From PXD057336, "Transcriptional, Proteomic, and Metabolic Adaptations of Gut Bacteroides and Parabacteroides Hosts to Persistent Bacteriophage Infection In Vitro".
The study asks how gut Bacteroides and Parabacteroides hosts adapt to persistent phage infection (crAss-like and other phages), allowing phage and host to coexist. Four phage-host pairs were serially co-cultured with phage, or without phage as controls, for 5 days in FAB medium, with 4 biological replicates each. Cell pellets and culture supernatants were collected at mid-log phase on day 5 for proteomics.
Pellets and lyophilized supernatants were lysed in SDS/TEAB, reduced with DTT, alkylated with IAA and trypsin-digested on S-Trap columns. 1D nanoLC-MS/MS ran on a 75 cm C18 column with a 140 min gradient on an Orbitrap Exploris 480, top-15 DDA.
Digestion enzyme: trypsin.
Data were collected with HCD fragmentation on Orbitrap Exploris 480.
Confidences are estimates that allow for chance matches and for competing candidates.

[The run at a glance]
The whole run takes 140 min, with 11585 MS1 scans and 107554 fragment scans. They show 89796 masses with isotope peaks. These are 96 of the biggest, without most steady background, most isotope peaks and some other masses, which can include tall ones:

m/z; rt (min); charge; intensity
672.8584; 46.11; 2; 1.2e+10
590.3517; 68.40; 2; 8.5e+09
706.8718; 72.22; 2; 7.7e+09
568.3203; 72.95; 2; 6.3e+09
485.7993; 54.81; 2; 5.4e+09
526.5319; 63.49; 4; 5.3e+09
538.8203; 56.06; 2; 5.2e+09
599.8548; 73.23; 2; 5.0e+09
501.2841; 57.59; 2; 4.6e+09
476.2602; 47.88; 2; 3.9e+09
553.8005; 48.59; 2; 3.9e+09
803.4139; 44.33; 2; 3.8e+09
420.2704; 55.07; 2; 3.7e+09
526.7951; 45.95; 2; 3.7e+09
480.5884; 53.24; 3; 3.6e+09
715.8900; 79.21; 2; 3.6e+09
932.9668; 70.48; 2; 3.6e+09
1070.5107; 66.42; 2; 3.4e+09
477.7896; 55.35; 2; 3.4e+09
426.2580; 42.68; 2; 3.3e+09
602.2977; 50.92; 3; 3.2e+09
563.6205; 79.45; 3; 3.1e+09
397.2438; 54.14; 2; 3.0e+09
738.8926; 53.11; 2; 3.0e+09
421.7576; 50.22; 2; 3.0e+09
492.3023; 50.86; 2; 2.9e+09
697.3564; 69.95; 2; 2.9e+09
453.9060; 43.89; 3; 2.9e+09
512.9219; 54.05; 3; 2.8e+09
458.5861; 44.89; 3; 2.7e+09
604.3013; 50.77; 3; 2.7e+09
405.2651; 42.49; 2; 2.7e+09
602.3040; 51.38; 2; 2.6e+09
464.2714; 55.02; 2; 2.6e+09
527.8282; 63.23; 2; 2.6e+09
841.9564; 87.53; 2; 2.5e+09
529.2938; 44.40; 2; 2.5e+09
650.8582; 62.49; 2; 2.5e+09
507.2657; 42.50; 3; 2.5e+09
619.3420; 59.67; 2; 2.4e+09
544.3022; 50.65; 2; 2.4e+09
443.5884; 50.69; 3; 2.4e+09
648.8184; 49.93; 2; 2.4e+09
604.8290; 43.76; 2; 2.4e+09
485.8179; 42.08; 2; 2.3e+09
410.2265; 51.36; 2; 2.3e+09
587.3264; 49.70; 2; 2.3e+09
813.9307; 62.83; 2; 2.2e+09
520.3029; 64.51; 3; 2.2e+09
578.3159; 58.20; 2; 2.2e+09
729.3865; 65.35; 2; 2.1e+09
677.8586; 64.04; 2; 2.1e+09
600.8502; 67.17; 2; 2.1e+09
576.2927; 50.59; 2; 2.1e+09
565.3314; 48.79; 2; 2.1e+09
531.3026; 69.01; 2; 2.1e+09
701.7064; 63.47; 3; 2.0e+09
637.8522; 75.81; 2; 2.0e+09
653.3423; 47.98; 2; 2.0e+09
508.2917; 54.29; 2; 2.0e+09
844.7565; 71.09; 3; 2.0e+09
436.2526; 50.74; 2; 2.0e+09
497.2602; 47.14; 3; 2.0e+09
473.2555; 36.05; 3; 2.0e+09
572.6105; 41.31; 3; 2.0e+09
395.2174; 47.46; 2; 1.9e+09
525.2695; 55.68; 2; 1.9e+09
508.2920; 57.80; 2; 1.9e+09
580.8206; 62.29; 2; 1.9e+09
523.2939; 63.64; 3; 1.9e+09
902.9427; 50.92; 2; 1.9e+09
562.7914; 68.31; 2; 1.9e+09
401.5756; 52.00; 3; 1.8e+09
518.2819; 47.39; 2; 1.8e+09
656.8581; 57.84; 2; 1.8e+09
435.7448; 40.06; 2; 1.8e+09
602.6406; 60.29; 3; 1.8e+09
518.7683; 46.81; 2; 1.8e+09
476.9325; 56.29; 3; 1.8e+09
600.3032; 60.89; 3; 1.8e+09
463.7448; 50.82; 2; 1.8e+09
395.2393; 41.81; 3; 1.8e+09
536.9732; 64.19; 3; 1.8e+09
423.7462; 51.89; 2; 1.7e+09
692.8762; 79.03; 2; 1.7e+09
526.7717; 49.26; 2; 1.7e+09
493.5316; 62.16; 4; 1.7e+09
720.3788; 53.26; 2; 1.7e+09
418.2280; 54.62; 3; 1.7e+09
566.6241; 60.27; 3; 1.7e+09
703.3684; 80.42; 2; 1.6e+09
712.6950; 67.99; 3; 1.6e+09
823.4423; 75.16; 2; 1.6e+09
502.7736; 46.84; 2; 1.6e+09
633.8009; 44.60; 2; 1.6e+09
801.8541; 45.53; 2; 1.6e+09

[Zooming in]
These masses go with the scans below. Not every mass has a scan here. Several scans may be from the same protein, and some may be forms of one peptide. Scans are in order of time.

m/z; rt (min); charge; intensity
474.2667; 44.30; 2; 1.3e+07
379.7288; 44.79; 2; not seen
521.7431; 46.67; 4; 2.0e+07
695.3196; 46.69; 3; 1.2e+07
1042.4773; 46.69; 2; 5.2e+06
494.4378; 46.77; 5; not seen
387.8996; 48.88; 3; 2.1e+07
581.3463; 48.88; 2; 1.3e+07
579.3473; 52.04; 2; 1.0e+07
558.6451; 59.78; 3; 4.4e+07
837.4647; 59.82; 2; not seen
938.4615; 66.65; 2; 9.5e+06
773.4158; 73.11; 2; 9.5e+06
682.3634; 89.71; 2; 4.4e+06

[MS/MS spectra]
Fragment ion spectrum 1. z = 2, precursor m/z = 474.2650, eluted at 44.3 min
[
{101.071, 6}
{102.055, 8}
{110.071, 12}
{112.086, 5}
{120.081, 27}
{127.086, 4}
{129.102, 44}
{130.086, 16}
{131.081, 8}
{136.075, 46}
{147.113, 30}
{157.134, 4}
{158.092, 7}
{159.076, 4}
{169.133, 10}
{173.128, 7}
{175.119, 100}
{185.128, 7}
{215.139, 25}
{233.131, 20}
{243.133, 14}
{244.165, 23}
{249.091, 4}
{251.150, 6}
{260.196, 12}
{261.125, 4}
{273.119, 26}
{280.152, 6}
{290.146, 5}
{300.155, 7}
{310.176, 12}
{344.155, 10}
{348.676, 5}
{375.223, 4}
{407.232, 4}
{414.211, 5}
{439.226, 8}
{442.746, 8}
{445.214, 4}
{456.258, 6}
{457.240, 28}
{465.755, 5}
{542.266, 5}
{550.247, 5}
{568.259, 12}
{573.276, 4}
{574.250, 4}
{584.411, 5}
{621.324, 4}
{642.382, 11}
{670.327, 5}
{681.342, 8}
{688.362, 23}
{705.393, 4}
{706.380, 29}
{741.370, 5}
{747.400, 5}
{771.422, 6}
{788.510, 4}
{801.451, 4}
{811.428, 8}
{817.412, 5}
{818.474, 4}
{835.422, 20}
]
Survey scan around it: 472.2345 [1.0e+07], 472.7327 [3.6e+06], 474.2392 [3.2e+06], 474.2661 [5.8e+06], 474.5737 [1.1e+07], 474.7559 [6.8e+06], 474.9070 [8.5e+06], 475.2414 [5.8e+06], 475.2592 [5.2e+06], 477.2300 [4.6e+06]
Matched peaks: -
Rank 1: no peptide assigned
Part of the spectrum fits: YLHQQALEEYK, charge 3, m/z 474.57; its peaks: y1 147.113, y2 310.176, b3 414.211, y4 568.259, b5 670.327, y5 681.342, b6 741.370

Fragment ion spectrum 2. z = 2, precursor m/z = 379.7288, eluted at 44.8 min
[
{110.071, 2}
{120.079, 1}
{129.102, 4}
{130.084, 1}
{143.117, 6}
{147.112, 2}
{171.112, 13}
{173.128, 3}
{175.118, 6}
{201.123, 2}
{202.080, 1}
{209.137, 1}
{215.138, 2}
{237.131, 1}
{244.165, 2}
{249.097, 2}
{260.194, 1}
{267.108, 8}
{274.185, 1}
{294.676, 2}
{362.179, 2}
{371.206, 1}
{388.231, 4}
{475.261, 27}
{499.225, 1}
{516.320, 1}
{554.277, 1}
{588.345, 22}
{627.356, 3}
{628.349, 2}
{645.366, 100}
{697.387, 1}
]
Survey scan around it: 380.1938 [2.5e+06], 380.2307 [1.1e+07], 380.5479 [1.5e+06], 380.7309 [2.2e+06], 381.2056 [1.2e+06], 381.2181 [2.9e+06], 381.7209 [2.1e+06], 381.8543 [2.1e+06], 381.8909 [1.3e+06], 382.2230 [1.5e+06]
Matched peaks: {"143.117": "a2", "171.112": "b2", "173.128": "int. LS-28", "175.118": "y1", "201.123": "int. LS", "202.080": "int. SN", "274.185": "y2", "294.676": "y5^2", "371.206": "y3-17", "388.231": "y3", "475.261": "y4", "588.345": "y5", "627.356": "y6-18", "645.366": "y6"}
Rank 1: IGLSNVR, strong, 95%
Protein: GTP cyclohydrolase 1 type 2 homolog (DW712_12615, A0A414LAF4, Bacteroides intestinalis)

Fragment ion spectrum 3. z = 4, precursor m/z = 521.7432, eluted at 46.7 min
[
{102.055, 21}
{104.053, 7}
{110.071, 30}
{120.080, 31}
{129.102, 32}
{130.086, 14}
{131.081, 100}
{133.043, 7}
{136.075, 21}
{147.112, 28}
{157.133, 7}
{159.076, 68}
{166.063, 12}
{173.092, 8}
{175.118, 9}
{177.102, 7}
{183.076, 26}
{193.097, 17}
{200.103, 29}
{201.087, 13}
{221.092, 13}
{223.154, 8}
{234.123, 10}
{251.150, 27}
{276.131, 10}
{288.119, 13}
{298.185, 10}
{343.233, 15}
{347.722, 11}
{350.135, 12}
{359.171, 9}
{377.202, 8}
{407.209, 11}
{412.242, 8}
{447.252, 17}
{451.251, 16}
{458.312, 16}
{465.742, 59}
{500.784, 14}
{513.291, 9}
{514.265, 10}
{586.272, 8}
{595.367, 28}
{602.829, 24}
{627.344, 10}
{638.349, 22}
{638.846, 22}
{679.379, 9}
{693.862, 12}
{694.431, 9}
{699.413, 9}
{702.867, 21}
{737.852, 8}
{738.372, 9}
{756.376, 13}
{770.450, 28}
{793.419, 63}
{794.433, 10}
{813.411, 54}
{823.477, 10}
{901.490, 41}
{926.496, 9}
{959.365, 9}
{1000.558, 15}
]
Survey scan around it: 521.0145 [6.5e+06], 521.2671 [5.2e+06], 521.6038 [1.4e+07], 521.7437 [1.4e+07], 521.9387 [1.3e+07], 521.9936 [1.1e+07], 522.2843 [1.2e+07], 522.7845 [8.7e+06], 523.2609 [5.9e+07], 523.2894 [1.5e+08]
Matched peaks: {"102.055": "immonium E", "110.071": "immonium H", "120.080": "immonium F", "129.102": "y1-18", "130.086": "y1-17", "133.043": "immonium C(cam)", "147.112": "y1", "183.076": "b2-17", "200.103": "b2", "377.202": "y3", "407.209": "y7^2", "514.265": "y4", "627.344": "y5", "737.852": "y13^2", "738.372": "y6-18", "813.411": "y7", "926.496": "y8"}
Rank 1: AQEGSHPFC(cam)GSIGELHTEK, very strong, 99%
Protein: GTP cyclohydrolase 1 type 2 homolog (DW712_12615, A0A414LAF4, Bacteroides intestinalis)
Apparently also in the isolation window: SAEAGFVMANNKPVK, charge 3, m/z 521.60; its peaks: b2 159.076, b3 288.119, y3 343.233, y6 699.413, y7 770.450, y8 901.490, y9 1000.558

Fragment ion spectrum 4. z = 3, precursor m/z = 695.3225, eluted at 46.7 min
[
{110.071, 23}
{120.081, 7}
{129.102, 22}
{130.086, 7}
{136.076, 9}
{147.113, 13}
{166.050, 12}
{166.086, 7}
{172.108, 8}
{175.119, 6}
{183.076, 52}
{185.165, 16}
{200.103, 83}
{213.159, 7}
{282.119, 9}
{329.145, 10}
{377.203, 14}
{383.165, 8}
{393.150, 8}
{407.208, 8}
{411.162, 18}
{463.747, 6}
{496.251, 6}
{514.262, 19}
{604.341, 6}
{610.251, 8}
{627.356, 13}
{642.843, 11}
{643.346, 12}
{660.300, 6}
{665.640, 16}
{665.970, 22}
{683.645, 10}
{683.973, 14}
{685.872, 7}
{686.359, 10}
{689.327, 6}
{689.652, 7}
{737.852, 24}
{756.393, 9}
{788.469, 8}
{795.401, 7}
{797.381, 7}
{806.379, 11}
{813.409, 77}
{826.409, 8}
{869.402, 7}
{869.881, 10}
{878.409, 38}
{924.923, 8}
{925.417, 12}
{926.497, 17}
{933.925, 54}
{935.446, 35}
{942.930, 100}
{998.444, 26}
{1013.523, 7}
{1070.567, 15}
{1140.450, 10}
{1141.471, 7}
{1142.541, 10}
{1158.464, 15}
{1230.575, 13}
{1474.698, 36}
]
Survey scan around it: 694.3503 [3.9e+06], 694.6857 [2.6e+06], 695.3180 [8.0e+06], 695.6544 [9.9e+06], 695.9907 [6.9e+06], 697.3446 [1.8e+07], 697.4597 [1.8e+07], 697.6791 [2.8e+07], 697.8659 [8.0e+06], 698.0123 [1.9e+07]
The same neutral mass as scan 3, at another charge and at about the same time. Recurring here: that scan's b2, y1, y3, y4, y7, y7^2, y8 and y13^2.
Matched peaks: {"110.071": "immonium H", "120.081": "immonium F", "129.102": "y1-18", "130.086": "y1-17", "147.113": "y1", "172.108": "a2", "183.076": "b2-17", "200.103": "b2", "282.119": "int. GSH", "329.145": "b3", "377.203": "y3", "407.208": "y7^2", "411.162": "int. EGSH", "463.747": "y8^2", "496.251": "y4-18", "514.262": "y4", "610.251": "b6", "689.327": "y12^2", "689.652": "prec-17^3", "737.852": "y13^2", "756.393": "y6", "795.401": "y7-18", "797.381": "y14-18^2", "806.379": "y14^2", "813.409": "y7", "869.402": "y16-18^2", "878.409": "y16^2", "926.497": "y8", "933.925": "y17-18^2", "942.930": "y17^2", "998.444": "y18-17^2", "1013.523": "y9", "1140.450": "b11-18", "1158.464": "b11", "1230.575": "y11", "1474.698": "y13"}
Rank 1: AQEGSHPFC(cam)GSIGELHTEK, very strong, 99%
Protein: GTP cyclohydrolase 1 type 2 homolog (DW712_12615, A0A414LAF4, Bacteroides intestinalis)

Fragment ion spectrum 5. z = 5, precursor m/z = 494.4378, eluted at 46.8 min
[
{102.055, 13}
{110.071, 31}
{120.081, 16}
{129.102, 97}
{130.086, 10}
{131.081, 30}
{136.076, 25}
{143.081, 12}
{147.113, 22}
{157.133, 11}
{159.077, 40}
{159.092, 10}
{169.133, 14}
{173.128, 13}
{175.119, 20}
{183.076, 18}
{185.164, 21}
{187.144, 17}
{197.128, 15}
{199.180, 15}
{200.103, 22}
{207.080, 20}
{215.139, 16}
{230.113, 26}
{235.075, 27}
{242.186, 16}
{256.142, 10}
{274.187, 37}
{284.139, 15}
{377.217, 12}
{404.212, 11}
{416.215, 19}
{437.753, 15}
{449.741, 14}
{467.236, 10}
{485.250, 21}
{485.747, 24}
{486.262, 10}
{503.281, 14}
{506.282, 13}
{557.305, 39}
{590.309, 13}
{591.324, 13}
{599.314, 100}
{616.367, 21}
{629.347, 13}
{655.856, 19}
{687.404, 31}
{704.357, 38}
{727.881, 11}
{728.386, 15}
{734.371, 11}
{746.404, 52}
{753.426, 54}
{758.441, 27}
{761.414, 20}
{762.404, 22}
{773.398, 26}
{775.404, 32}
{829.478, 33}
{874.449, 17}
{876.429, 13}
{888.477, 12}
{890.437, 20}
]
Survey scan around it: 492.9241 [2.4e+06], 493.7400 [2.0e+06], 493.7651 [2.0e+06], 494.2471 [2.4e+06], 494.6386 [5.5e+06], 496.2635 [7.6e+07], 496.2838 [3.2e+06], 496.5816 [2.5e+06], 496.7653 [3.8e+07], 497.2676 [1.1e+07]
Against scan 4, this peptide measures about 384.21 Da heavier. Shared peaks include that scan's b2. Shifted by that mass, divided by the ion's charge: that scan's y3 to 761.414 (y6 here), y7^2 to 599.314 (y10^2 here), y8^2 to 655.856 (y11^2 here).
Matched peaks: {"102.055": "immonium E", "110.071": "immonium H", "120.081": "immonium F", "175.119": "y1", "183.076": "b2-17", "200.103": "b2", "274.187": "y2", "449.741": "y7^2", "506.282": "y8^2", "590.309": "y10-18^2", "599.314": "y10^2", "655.856": "y11^2", "727.881": "y13^2", "728.386": "y13^2 iso1", "761.414": "y6"}
Rank 1: AQEGSHPFC(cam)GSIGELHTEKEVR, strong, 90%
Protein: GTP cyclohydrolase 1 type 2 homolog (DW712_12615, A0A414LAF4, Bacteroides intestinalis)

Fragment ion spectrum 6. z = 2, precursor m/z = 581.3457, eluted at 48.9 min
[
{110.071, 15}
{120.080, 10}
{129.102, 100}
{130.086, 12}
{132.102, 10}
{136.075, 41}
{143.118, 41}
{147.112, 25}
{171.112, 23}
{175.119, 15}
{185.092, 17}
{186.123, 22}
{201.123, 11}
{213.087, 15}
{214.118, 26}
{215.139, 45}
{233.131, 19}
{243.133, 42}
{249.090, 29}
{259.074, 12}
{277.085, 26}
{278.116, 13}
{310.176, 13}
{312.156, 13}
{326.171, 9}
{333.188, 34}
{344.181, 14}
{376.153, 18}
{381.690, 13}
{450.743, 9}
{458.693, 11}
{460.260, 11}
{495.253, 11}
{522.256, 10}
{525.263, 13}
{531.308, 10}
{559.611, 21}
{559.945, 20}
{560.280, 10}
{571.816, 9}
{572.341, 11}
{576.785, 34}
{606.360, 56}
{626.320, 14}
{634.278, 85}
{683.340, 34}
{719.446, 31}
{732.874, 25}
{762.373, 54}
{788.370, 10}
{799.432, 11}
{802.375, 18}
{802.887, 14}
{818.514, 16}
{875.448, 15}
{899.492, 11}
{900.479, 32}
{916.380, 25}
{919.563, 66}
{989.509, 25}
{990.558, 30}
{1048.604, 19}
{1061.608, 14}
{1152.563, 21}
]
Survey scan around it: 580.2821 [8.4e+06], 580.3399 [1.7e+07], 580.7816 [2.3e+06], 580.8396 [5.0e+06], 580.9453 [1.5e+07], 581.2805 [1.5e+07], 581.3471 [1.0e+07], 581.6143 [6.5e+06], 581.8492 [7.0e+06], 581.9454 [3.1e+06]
Matched peaks: {"129.102": "y1-18", "130.086": "y1-17", "136.075": "immonium Y", "147.112": "y1", "215.139": "a2", "243.133": "b2", "326.171": "b3-18", "344.181": "b3", "572.341": "prec-18^2", "606.360": "y5", "719.446": "y6", "818.514": "y7", "919.563": "y8", "1048.604": "y9"}
Rank 1: IETVLPAYKK, very strong, 98%
Protein: GTP cyclohydrolase 1 type 2 homolog (DW712_12615, A0A414LAF4, Bacteroides intestinalis)
Apparently also in the isolation window: M(ox)EVNVYNIKGEDTGR, charge 3, m/z 580.94; its peaks: y1 175.119, b2 277.085, y3 333.188, b3 376.153, y6 634.278, y7 762.373, y10 1152.563

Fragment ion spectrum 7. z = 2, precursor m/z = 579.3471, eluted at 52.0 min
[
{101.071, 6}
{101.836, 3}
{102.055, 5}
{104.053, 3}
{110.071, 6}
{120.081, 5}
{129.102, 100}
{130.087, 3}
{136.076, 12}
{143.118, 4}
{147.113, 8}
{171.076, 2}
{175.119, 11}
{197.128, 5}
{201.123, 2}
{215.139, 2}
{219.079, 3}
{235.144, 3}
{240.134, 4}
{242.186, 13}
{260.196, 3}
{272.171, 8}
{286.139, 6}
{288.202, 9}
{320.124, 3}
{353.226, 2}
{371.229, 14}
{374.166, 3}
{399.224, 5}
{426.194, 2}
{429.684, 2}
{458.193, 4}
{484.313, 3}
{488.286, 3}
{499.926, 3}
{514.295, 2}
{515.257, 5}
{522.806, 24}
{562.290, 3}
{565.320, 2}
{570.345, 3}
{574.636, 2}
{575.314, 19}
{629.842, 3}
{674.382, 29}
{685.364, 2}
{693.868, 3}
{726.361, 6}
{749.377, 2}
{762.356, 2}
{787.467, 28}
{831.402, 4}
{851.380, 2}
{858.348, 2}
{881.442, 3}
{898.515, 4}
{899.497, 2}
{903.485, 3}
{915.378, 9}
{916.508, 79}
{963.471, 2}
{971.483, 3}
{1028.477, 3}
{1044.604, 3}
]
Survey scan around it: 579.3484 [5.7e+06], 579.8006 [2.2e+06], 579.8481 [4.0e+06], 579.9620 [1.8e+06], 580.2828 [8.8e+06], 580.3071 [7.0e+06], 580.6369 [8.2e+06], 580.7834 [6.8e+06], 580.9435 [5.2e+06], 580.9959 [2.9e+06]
Matched peaks: {"102.055": "immonium E", "175.119": "y1", "242.186": "b2", "371.229": "b3", "484.313": "b4", "488.286": "y4", "514.295": "y9-17^2", "522.806": "y9^2", "570.345": "prec-18^2", "575.314": "y5", "674.382": "y6", "787.467": "y7", "916.508": "y8", "1044.604": "y9"}
Rank 1: IKEIVSALER, very strong, 98%
Protein: GTP cyclohydrolase 1 type 2 homolog (DW712_12615, A0A414LAF4, Bacteroides intestinalis)

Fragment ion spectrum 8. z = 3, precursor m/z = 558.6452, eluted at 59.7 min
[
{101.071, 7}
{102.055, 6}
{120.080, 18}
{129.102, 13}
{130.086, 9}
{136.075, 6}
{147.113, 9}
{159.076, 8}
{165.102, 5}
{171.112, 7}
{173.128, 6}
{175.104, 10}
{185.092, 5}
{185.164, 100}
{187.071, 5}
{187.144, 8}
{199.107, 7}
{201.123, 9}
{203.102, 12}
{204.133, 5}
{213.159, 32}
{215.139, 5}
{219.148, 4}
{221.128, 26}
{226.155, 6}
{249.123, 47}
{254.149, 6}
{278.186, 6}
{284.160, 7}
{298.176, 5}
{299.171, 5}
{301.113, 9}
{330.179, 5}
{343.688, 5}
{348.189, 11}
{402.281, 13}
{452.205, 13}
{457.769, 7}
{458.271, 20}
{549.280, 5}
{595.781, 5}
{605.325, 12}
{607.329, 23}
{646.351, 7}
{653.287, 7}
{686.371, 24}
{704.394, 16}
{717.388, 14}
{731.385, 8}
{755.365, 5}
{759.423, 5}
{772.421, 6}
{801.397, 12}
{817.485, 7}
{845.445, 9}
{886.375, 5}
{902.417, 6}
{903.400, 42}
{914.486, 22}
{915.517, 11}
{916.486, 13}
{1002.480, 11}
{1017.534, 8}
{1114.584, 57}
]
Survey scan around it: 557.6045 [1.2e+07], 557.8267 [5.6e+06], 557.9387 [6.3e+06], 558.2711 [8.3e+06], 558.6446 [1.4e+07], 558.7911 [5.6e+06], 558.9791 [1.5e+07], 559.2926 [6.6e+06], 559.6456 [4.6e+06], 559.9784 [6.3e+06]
Matched peaks: {"101.071": "immonium Q", "102.055": "immonium E", "120.080": "immonium F", "129.102": "y1-18", "130.086": "y1-17", "147.113": "y1", "171.112": "int. PT-28", "173.128": "int. VT-28", "185.164": "a2", "199.107": "int. PT", "201.123": "int. VT", "213.159": "b2", "221.128": "int. TF-28", "249.123": "int. TF", "298.176": "int. VPT", "330.179": "int. VTF-18", "348.189": "int. VTF", "402.281": "y3", "549.280": "y10-17^2", "607.329": "y11^2", "646.351": "y5", "717.388": "y6", "731.385": "y13^2", "845.445": "y7", "916.486": "y8", "1017.534": "y9", "1114.584": "y10"}
Rank 1: LVTFVPTAQAEDVRK, very strong, 99%
Protein: GTP cyclohydrolase 1 type 2 homolog (DW712_12615, A0A414LAF4, Bacteroides intestinalis)

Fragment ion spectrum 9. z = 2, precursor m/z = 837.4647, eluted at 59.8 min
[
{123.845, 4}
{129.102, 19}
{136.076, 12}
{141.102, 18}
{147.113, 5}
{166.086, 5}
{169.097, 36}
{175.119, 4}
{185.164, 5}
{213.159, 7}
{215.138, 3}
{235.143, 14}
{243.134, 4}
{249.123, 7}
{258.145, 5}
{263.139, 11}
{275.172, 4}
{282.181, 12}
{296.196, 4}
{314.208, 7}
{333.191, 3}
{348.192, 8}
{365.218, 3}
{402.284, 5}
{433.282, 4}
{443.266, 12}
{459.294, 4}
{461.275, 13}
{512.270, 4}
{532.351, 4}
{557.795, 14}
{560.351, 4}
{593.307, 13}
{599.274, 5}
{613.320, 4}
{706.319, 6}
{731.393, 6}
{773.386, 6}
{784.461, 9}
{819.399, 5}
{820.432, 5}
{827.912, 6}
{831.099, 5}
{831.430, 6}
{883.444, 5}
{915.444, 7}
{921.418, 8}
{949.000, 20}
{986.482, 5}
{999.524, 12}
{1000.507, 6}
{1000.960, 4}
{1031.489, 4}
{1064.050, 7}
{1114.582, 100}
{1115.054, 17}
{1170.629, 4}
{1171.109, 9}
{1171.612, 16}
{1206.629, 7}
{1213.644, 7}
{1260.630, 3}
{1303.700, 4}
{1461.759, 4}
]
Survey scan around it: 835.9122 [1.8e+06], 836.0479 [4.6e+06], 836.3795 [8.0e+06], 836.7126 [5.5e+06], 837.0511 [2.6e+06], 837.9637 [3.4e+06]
The same neutral mass as scan 8, at another charge and at about the same time. Shared peaks include that scan's b2, y1, y3, y10 and y13^2.
Matched peaks: {"129.102": "y1-18", "147.113": "y1", "185.164": "a2", "213.159": "b2", "296.196": "b3-18", "314.208": "b3", "348.192": "int. VTF", "402.284": "y3", "433.282": "a4", "443.266": "b4-18", "461.275": "b4", "532.351": "a5", "557.795": "y10^2", "560.351": "b5", "731.393": "y13^2", "999.524": "y9-18", "1000.507": "y9-17", "1114.582": "y10", "1213.644": "y11", "1461.759": "y13"}
Rank 1: LVTFVPTAQAEDVRK, strong, 90%
Protein: GTP cyclohydrolase 1 type 2 homolog (DW712_12615, A0A414LAF4, Bacteroides intestinalis)

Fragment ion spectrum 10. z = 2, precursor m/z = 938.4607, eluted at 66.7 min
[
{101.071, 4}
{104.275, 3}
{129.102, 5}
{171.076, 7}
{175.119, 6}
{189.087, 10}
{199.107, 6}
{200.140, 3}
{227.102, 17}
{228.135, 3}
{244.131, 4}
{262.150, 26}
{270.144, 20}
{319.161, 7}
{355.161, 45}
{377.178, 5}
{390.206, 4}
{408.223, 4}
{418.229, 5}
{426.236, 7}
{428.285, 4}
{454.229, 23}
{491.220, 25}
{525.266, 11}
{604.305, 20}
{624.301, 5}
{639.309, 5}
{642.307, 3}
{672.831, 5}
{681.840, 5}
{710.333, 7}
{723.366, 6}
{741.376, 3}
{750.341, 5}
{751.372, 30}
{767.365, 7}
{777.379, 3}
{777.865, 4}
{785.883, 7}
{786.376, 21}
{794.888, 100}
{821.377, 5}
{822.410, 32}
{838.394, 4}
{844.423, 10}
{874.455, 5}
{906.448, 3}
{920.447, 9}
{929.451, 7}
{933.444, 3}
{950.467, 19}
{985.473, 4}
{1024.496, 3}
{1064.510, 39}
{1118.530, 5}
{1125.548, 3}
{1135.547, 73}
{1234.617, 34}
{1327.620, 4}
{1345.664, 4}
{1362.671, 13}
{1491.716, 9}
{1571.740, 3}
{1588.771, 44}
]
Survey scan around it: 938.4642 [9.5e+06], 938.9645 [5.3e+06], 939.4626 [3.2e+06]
Matched peaks: {"101.071": "immonium Q", "171.076": "b2-18", "175.119": "y1", "189.087": "b2", "199.107": "int. PE-28", "200.140": "int. QV-28", "227.102": "int. PE", "228.135": "int. QV", "262.150": "y2", "270.144": "b3-18", "355.161": "int. PEQ", "377.178": "y3", "454.229": "int. VPEQ", "491.220": "y4", "525.266": "int. PEQVA", "604.305": "y5", "624.301": "b6-18", "639.309": "int. PEQVAN", "642.307": "b6", "672.831": "y12-18^2", "681.840": "y12^2", "723.366": "b7-18", "741.376": "b7", "751.372": "y6", "785.883": "y14-18^2", "786.376": "y14-17^2", "794.888": "y14^2", "822.410": "y7", "844.423": "y15^2", "929.451": "prec-18^2", "933.444": "y8-17", "950.467": "y8", "1064.510": "y9", "1118.530": "y10-17", "1125.548": "b11", "1135.547": "y10", "1234.617": "y11", "1362.671": "y12", "1491.716": "y13", "1571.740": "y14-17", "1588.771": "y14"}
Rank 1: STVPEQVANQAFINDSR, very strong, 99%
Protein: AhpC/TSA family protein (EAJ06_18175, A0A4Q5HC51, Bacteroides intestinalis)

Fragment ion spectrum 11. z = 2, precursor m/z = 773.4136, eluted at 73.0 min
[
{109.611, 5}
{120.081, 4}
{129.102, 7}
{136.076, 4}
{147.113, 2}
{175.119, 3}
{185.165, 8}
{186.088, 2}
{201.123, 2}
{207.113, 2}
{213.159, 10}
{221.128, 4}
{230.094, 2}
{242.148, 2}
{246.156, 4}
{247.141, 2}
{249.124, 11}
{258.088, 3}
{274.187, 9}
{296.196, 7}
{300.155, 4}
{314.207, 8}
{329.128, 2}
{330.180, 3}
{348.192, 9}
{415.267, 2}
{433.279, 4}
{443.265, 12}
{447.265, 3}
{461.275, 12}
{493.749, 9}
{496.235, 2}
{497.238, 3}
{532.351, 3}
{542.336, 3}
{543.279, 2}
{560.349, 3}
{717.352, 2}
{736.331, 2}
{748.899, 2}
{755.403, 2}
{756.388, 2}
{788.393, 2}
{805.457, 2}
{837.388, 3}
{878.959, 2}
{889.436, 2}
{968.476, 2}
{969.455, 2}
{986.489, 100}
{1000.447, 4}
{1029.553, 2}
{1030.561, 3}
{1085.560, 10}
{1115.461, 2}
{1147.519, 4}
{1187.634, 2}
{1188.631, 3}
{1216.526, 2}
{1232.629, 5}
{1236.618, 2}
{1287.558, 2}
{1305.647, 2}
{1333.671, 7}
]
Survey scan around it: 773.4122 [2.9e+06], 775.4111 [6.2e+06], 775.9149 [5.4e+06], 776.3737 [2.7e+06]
Relative to scan 8, the neutral mass is about 128.10 Da lighter. Recurring here: that scan's b2. Moved by the same mass: scan 8's y3 to 274.187 (y2 here), y7 to 717.352 (y6 here), y8 to 788.393 (y7 here), y9 to 889.436 (y8 here), y10 to 986.489 (y9 here).
Matched peaks: {"120.081": "immonium F", "175.119": "y1", "185.165": "a2", "201.123": "int. VT", "213.159": "b2", "221.128": "int. TF-28", "249.124": "int. TF", "274.187": "y2", "296.196": "b3-18", "314.207": "b3", "330.180": "int. VTF-18", "348.192": "int. VTF", "433.279": "a4", "443.265": "b4-18", "461.275": "b4", "493.749": "y9^2", "532.351": "a5", "542.336": "b5-18", "543.279": "y10^2", "560.349": "b5", "717.352": "y6", "788.393": "y7", "889.436": "y8", "968.476": "y9-18", "969.455": "y9-17", "986.489": "y9", "1085.560": "y10", "1232.629": "y11", "1333.671": "y12"}
Rank 1: LVTFVPTAQAEDVR, very strong, 99%
Protein: GTP cyclohydrolase 1 type 2 homolog (DW712_12615, A0A414LAF4, Bacteroides intestinalis)

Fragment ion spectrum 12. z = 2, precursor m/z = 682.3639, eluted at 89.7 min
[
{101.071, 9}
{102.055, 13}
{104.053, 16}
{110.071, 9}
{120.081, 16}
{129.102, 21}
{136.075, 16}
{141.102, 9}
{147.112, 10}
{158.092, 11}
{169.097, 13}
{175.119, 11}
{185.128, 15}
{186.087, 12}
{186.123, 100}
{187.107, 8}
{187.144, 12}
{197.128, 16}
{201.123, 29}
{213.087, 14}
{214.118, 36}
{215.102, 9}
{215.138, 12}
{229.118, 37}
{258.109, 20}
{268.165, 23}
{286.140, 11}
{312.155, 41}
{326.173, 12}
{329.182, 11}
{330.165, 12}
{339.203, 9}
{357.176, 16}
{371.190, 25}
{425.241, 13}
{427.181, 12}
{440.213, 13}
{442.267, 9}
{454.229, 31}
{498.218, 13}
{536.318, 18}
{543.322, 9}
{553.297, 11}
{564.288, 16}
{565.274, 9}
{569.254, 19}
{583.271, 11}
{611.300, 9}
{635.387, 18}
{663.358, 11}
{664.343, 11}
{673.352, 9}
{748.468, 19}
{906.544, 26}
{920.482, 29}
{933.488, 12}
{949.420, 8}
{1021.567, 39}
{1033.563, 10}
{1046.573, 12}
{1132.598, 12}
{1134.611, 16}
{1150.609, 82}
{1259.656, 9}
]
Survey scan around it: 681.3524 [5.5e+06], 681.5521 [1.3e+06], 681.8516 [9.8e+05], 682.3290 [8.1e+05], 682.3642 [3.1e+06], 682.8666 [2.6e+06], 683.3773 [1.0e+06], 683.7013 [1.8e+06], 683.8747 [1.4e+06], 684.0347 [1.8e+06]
Matched peaks: {"102.055": "immonium E", "120.081": "immonium F", "158.092": "y1-17", "175.119": "y1", "186.123": "a2", "214.118": "b2", "536.318": "y4", "635.387": "y5", "673.352": "prec-18^2", "748.468": "y6", "906.544": "y8", "1021.567": "y9", "1132.598": "y10-18", "1150.609": "y10"}
Rank 1: NVEDGTLVTLFR, very strong, 99%
Protein: AhpC/TSA family protein (EAJ06_18175, A0A4Q5HC51, Bacteroides intestinalis)

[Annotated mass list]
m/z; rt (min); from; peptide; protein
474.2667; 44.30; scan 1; unknown; -
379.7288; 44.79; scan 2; IGLSNVR; GTP cyclohydrolase 1 type 2 homolog (A0A414LAF4)
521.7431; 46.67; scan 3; AQEGSHPFC(cam)GSIGELHTEK; GTP cyclohydrolase 1 type 2 homolog (A0A414LAF4)
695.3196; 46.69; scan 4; AQEGSHPFC(cam)GSIGELHTEK; GTP cyclohydrolase 1 type 2 homolog (A0A414LAF4)
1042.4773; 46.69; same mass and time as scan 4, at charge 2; AQEGSHPFC(cam)GSIGELHTEK; GTP cyclohydrolase 1 type 2 homolog (A0A414LAF4)
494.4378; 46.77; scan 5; AQEGSHPFC(cam)GSIGELHTEKEVR; GTP cyclohydrolase 1 type 2 homolog (A0A414LAF4)
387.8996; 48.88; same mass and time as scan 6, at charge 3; IETVLPAYKK; GTP cyclohydrolase 1 type 2 homolog (A0A414LAF4)
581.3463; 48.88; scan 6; IETVLPAYKK; GTP cyclohydrolase 1 type 2 homolog (A0A414LAF4)
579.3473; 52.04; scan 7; IKEIVSALER; GTP cyclohydrolase 1 type 2 homolog (A0A414LAF4)
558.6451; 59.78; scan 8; LVTFVPTAQAEDVRK; GTP cyclohydrolase 1 type 2 homolog (A0A414LAF4)
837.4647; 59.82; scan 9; LVTFVPTAQAEDVRK; GTP cyclohydrolase 1 type 2 homolog (A0A414LAF4)
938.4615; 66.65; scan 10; STVPEQVANQAFINDSR; AhpC/TSA family protein (A0A4Q5HC51)
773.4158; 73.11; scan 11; LVTFVPTAQAEDVR; GTP cyclohydrolase 1 type 2 homolog (A0A414LAF4)
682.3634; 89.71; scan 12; NVEDGTLVTLFR; AhpC/TSA family protein (A0A4Q5HC51)

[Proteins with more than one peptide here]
- Scans 2, 3, 4, 5, 6, 7, 8, 9 and 11: 7 peptides of GTP cyclohydrolase 1 type 2 homolog (DW712_12615, A0A414LAF4, Bacteroides intestinalis). These scans cover residues 3-12, 117-123, 135-149 and 177-208 of its 364 residues.
- Scans 10 and 12: 2 peptides of AhpC/TSA family protein (EAJ06_18175, A0A4Q5HC51, Bacteroides intestinalis). These scans cover residues 31-42 and 115-131 of its 519 residues.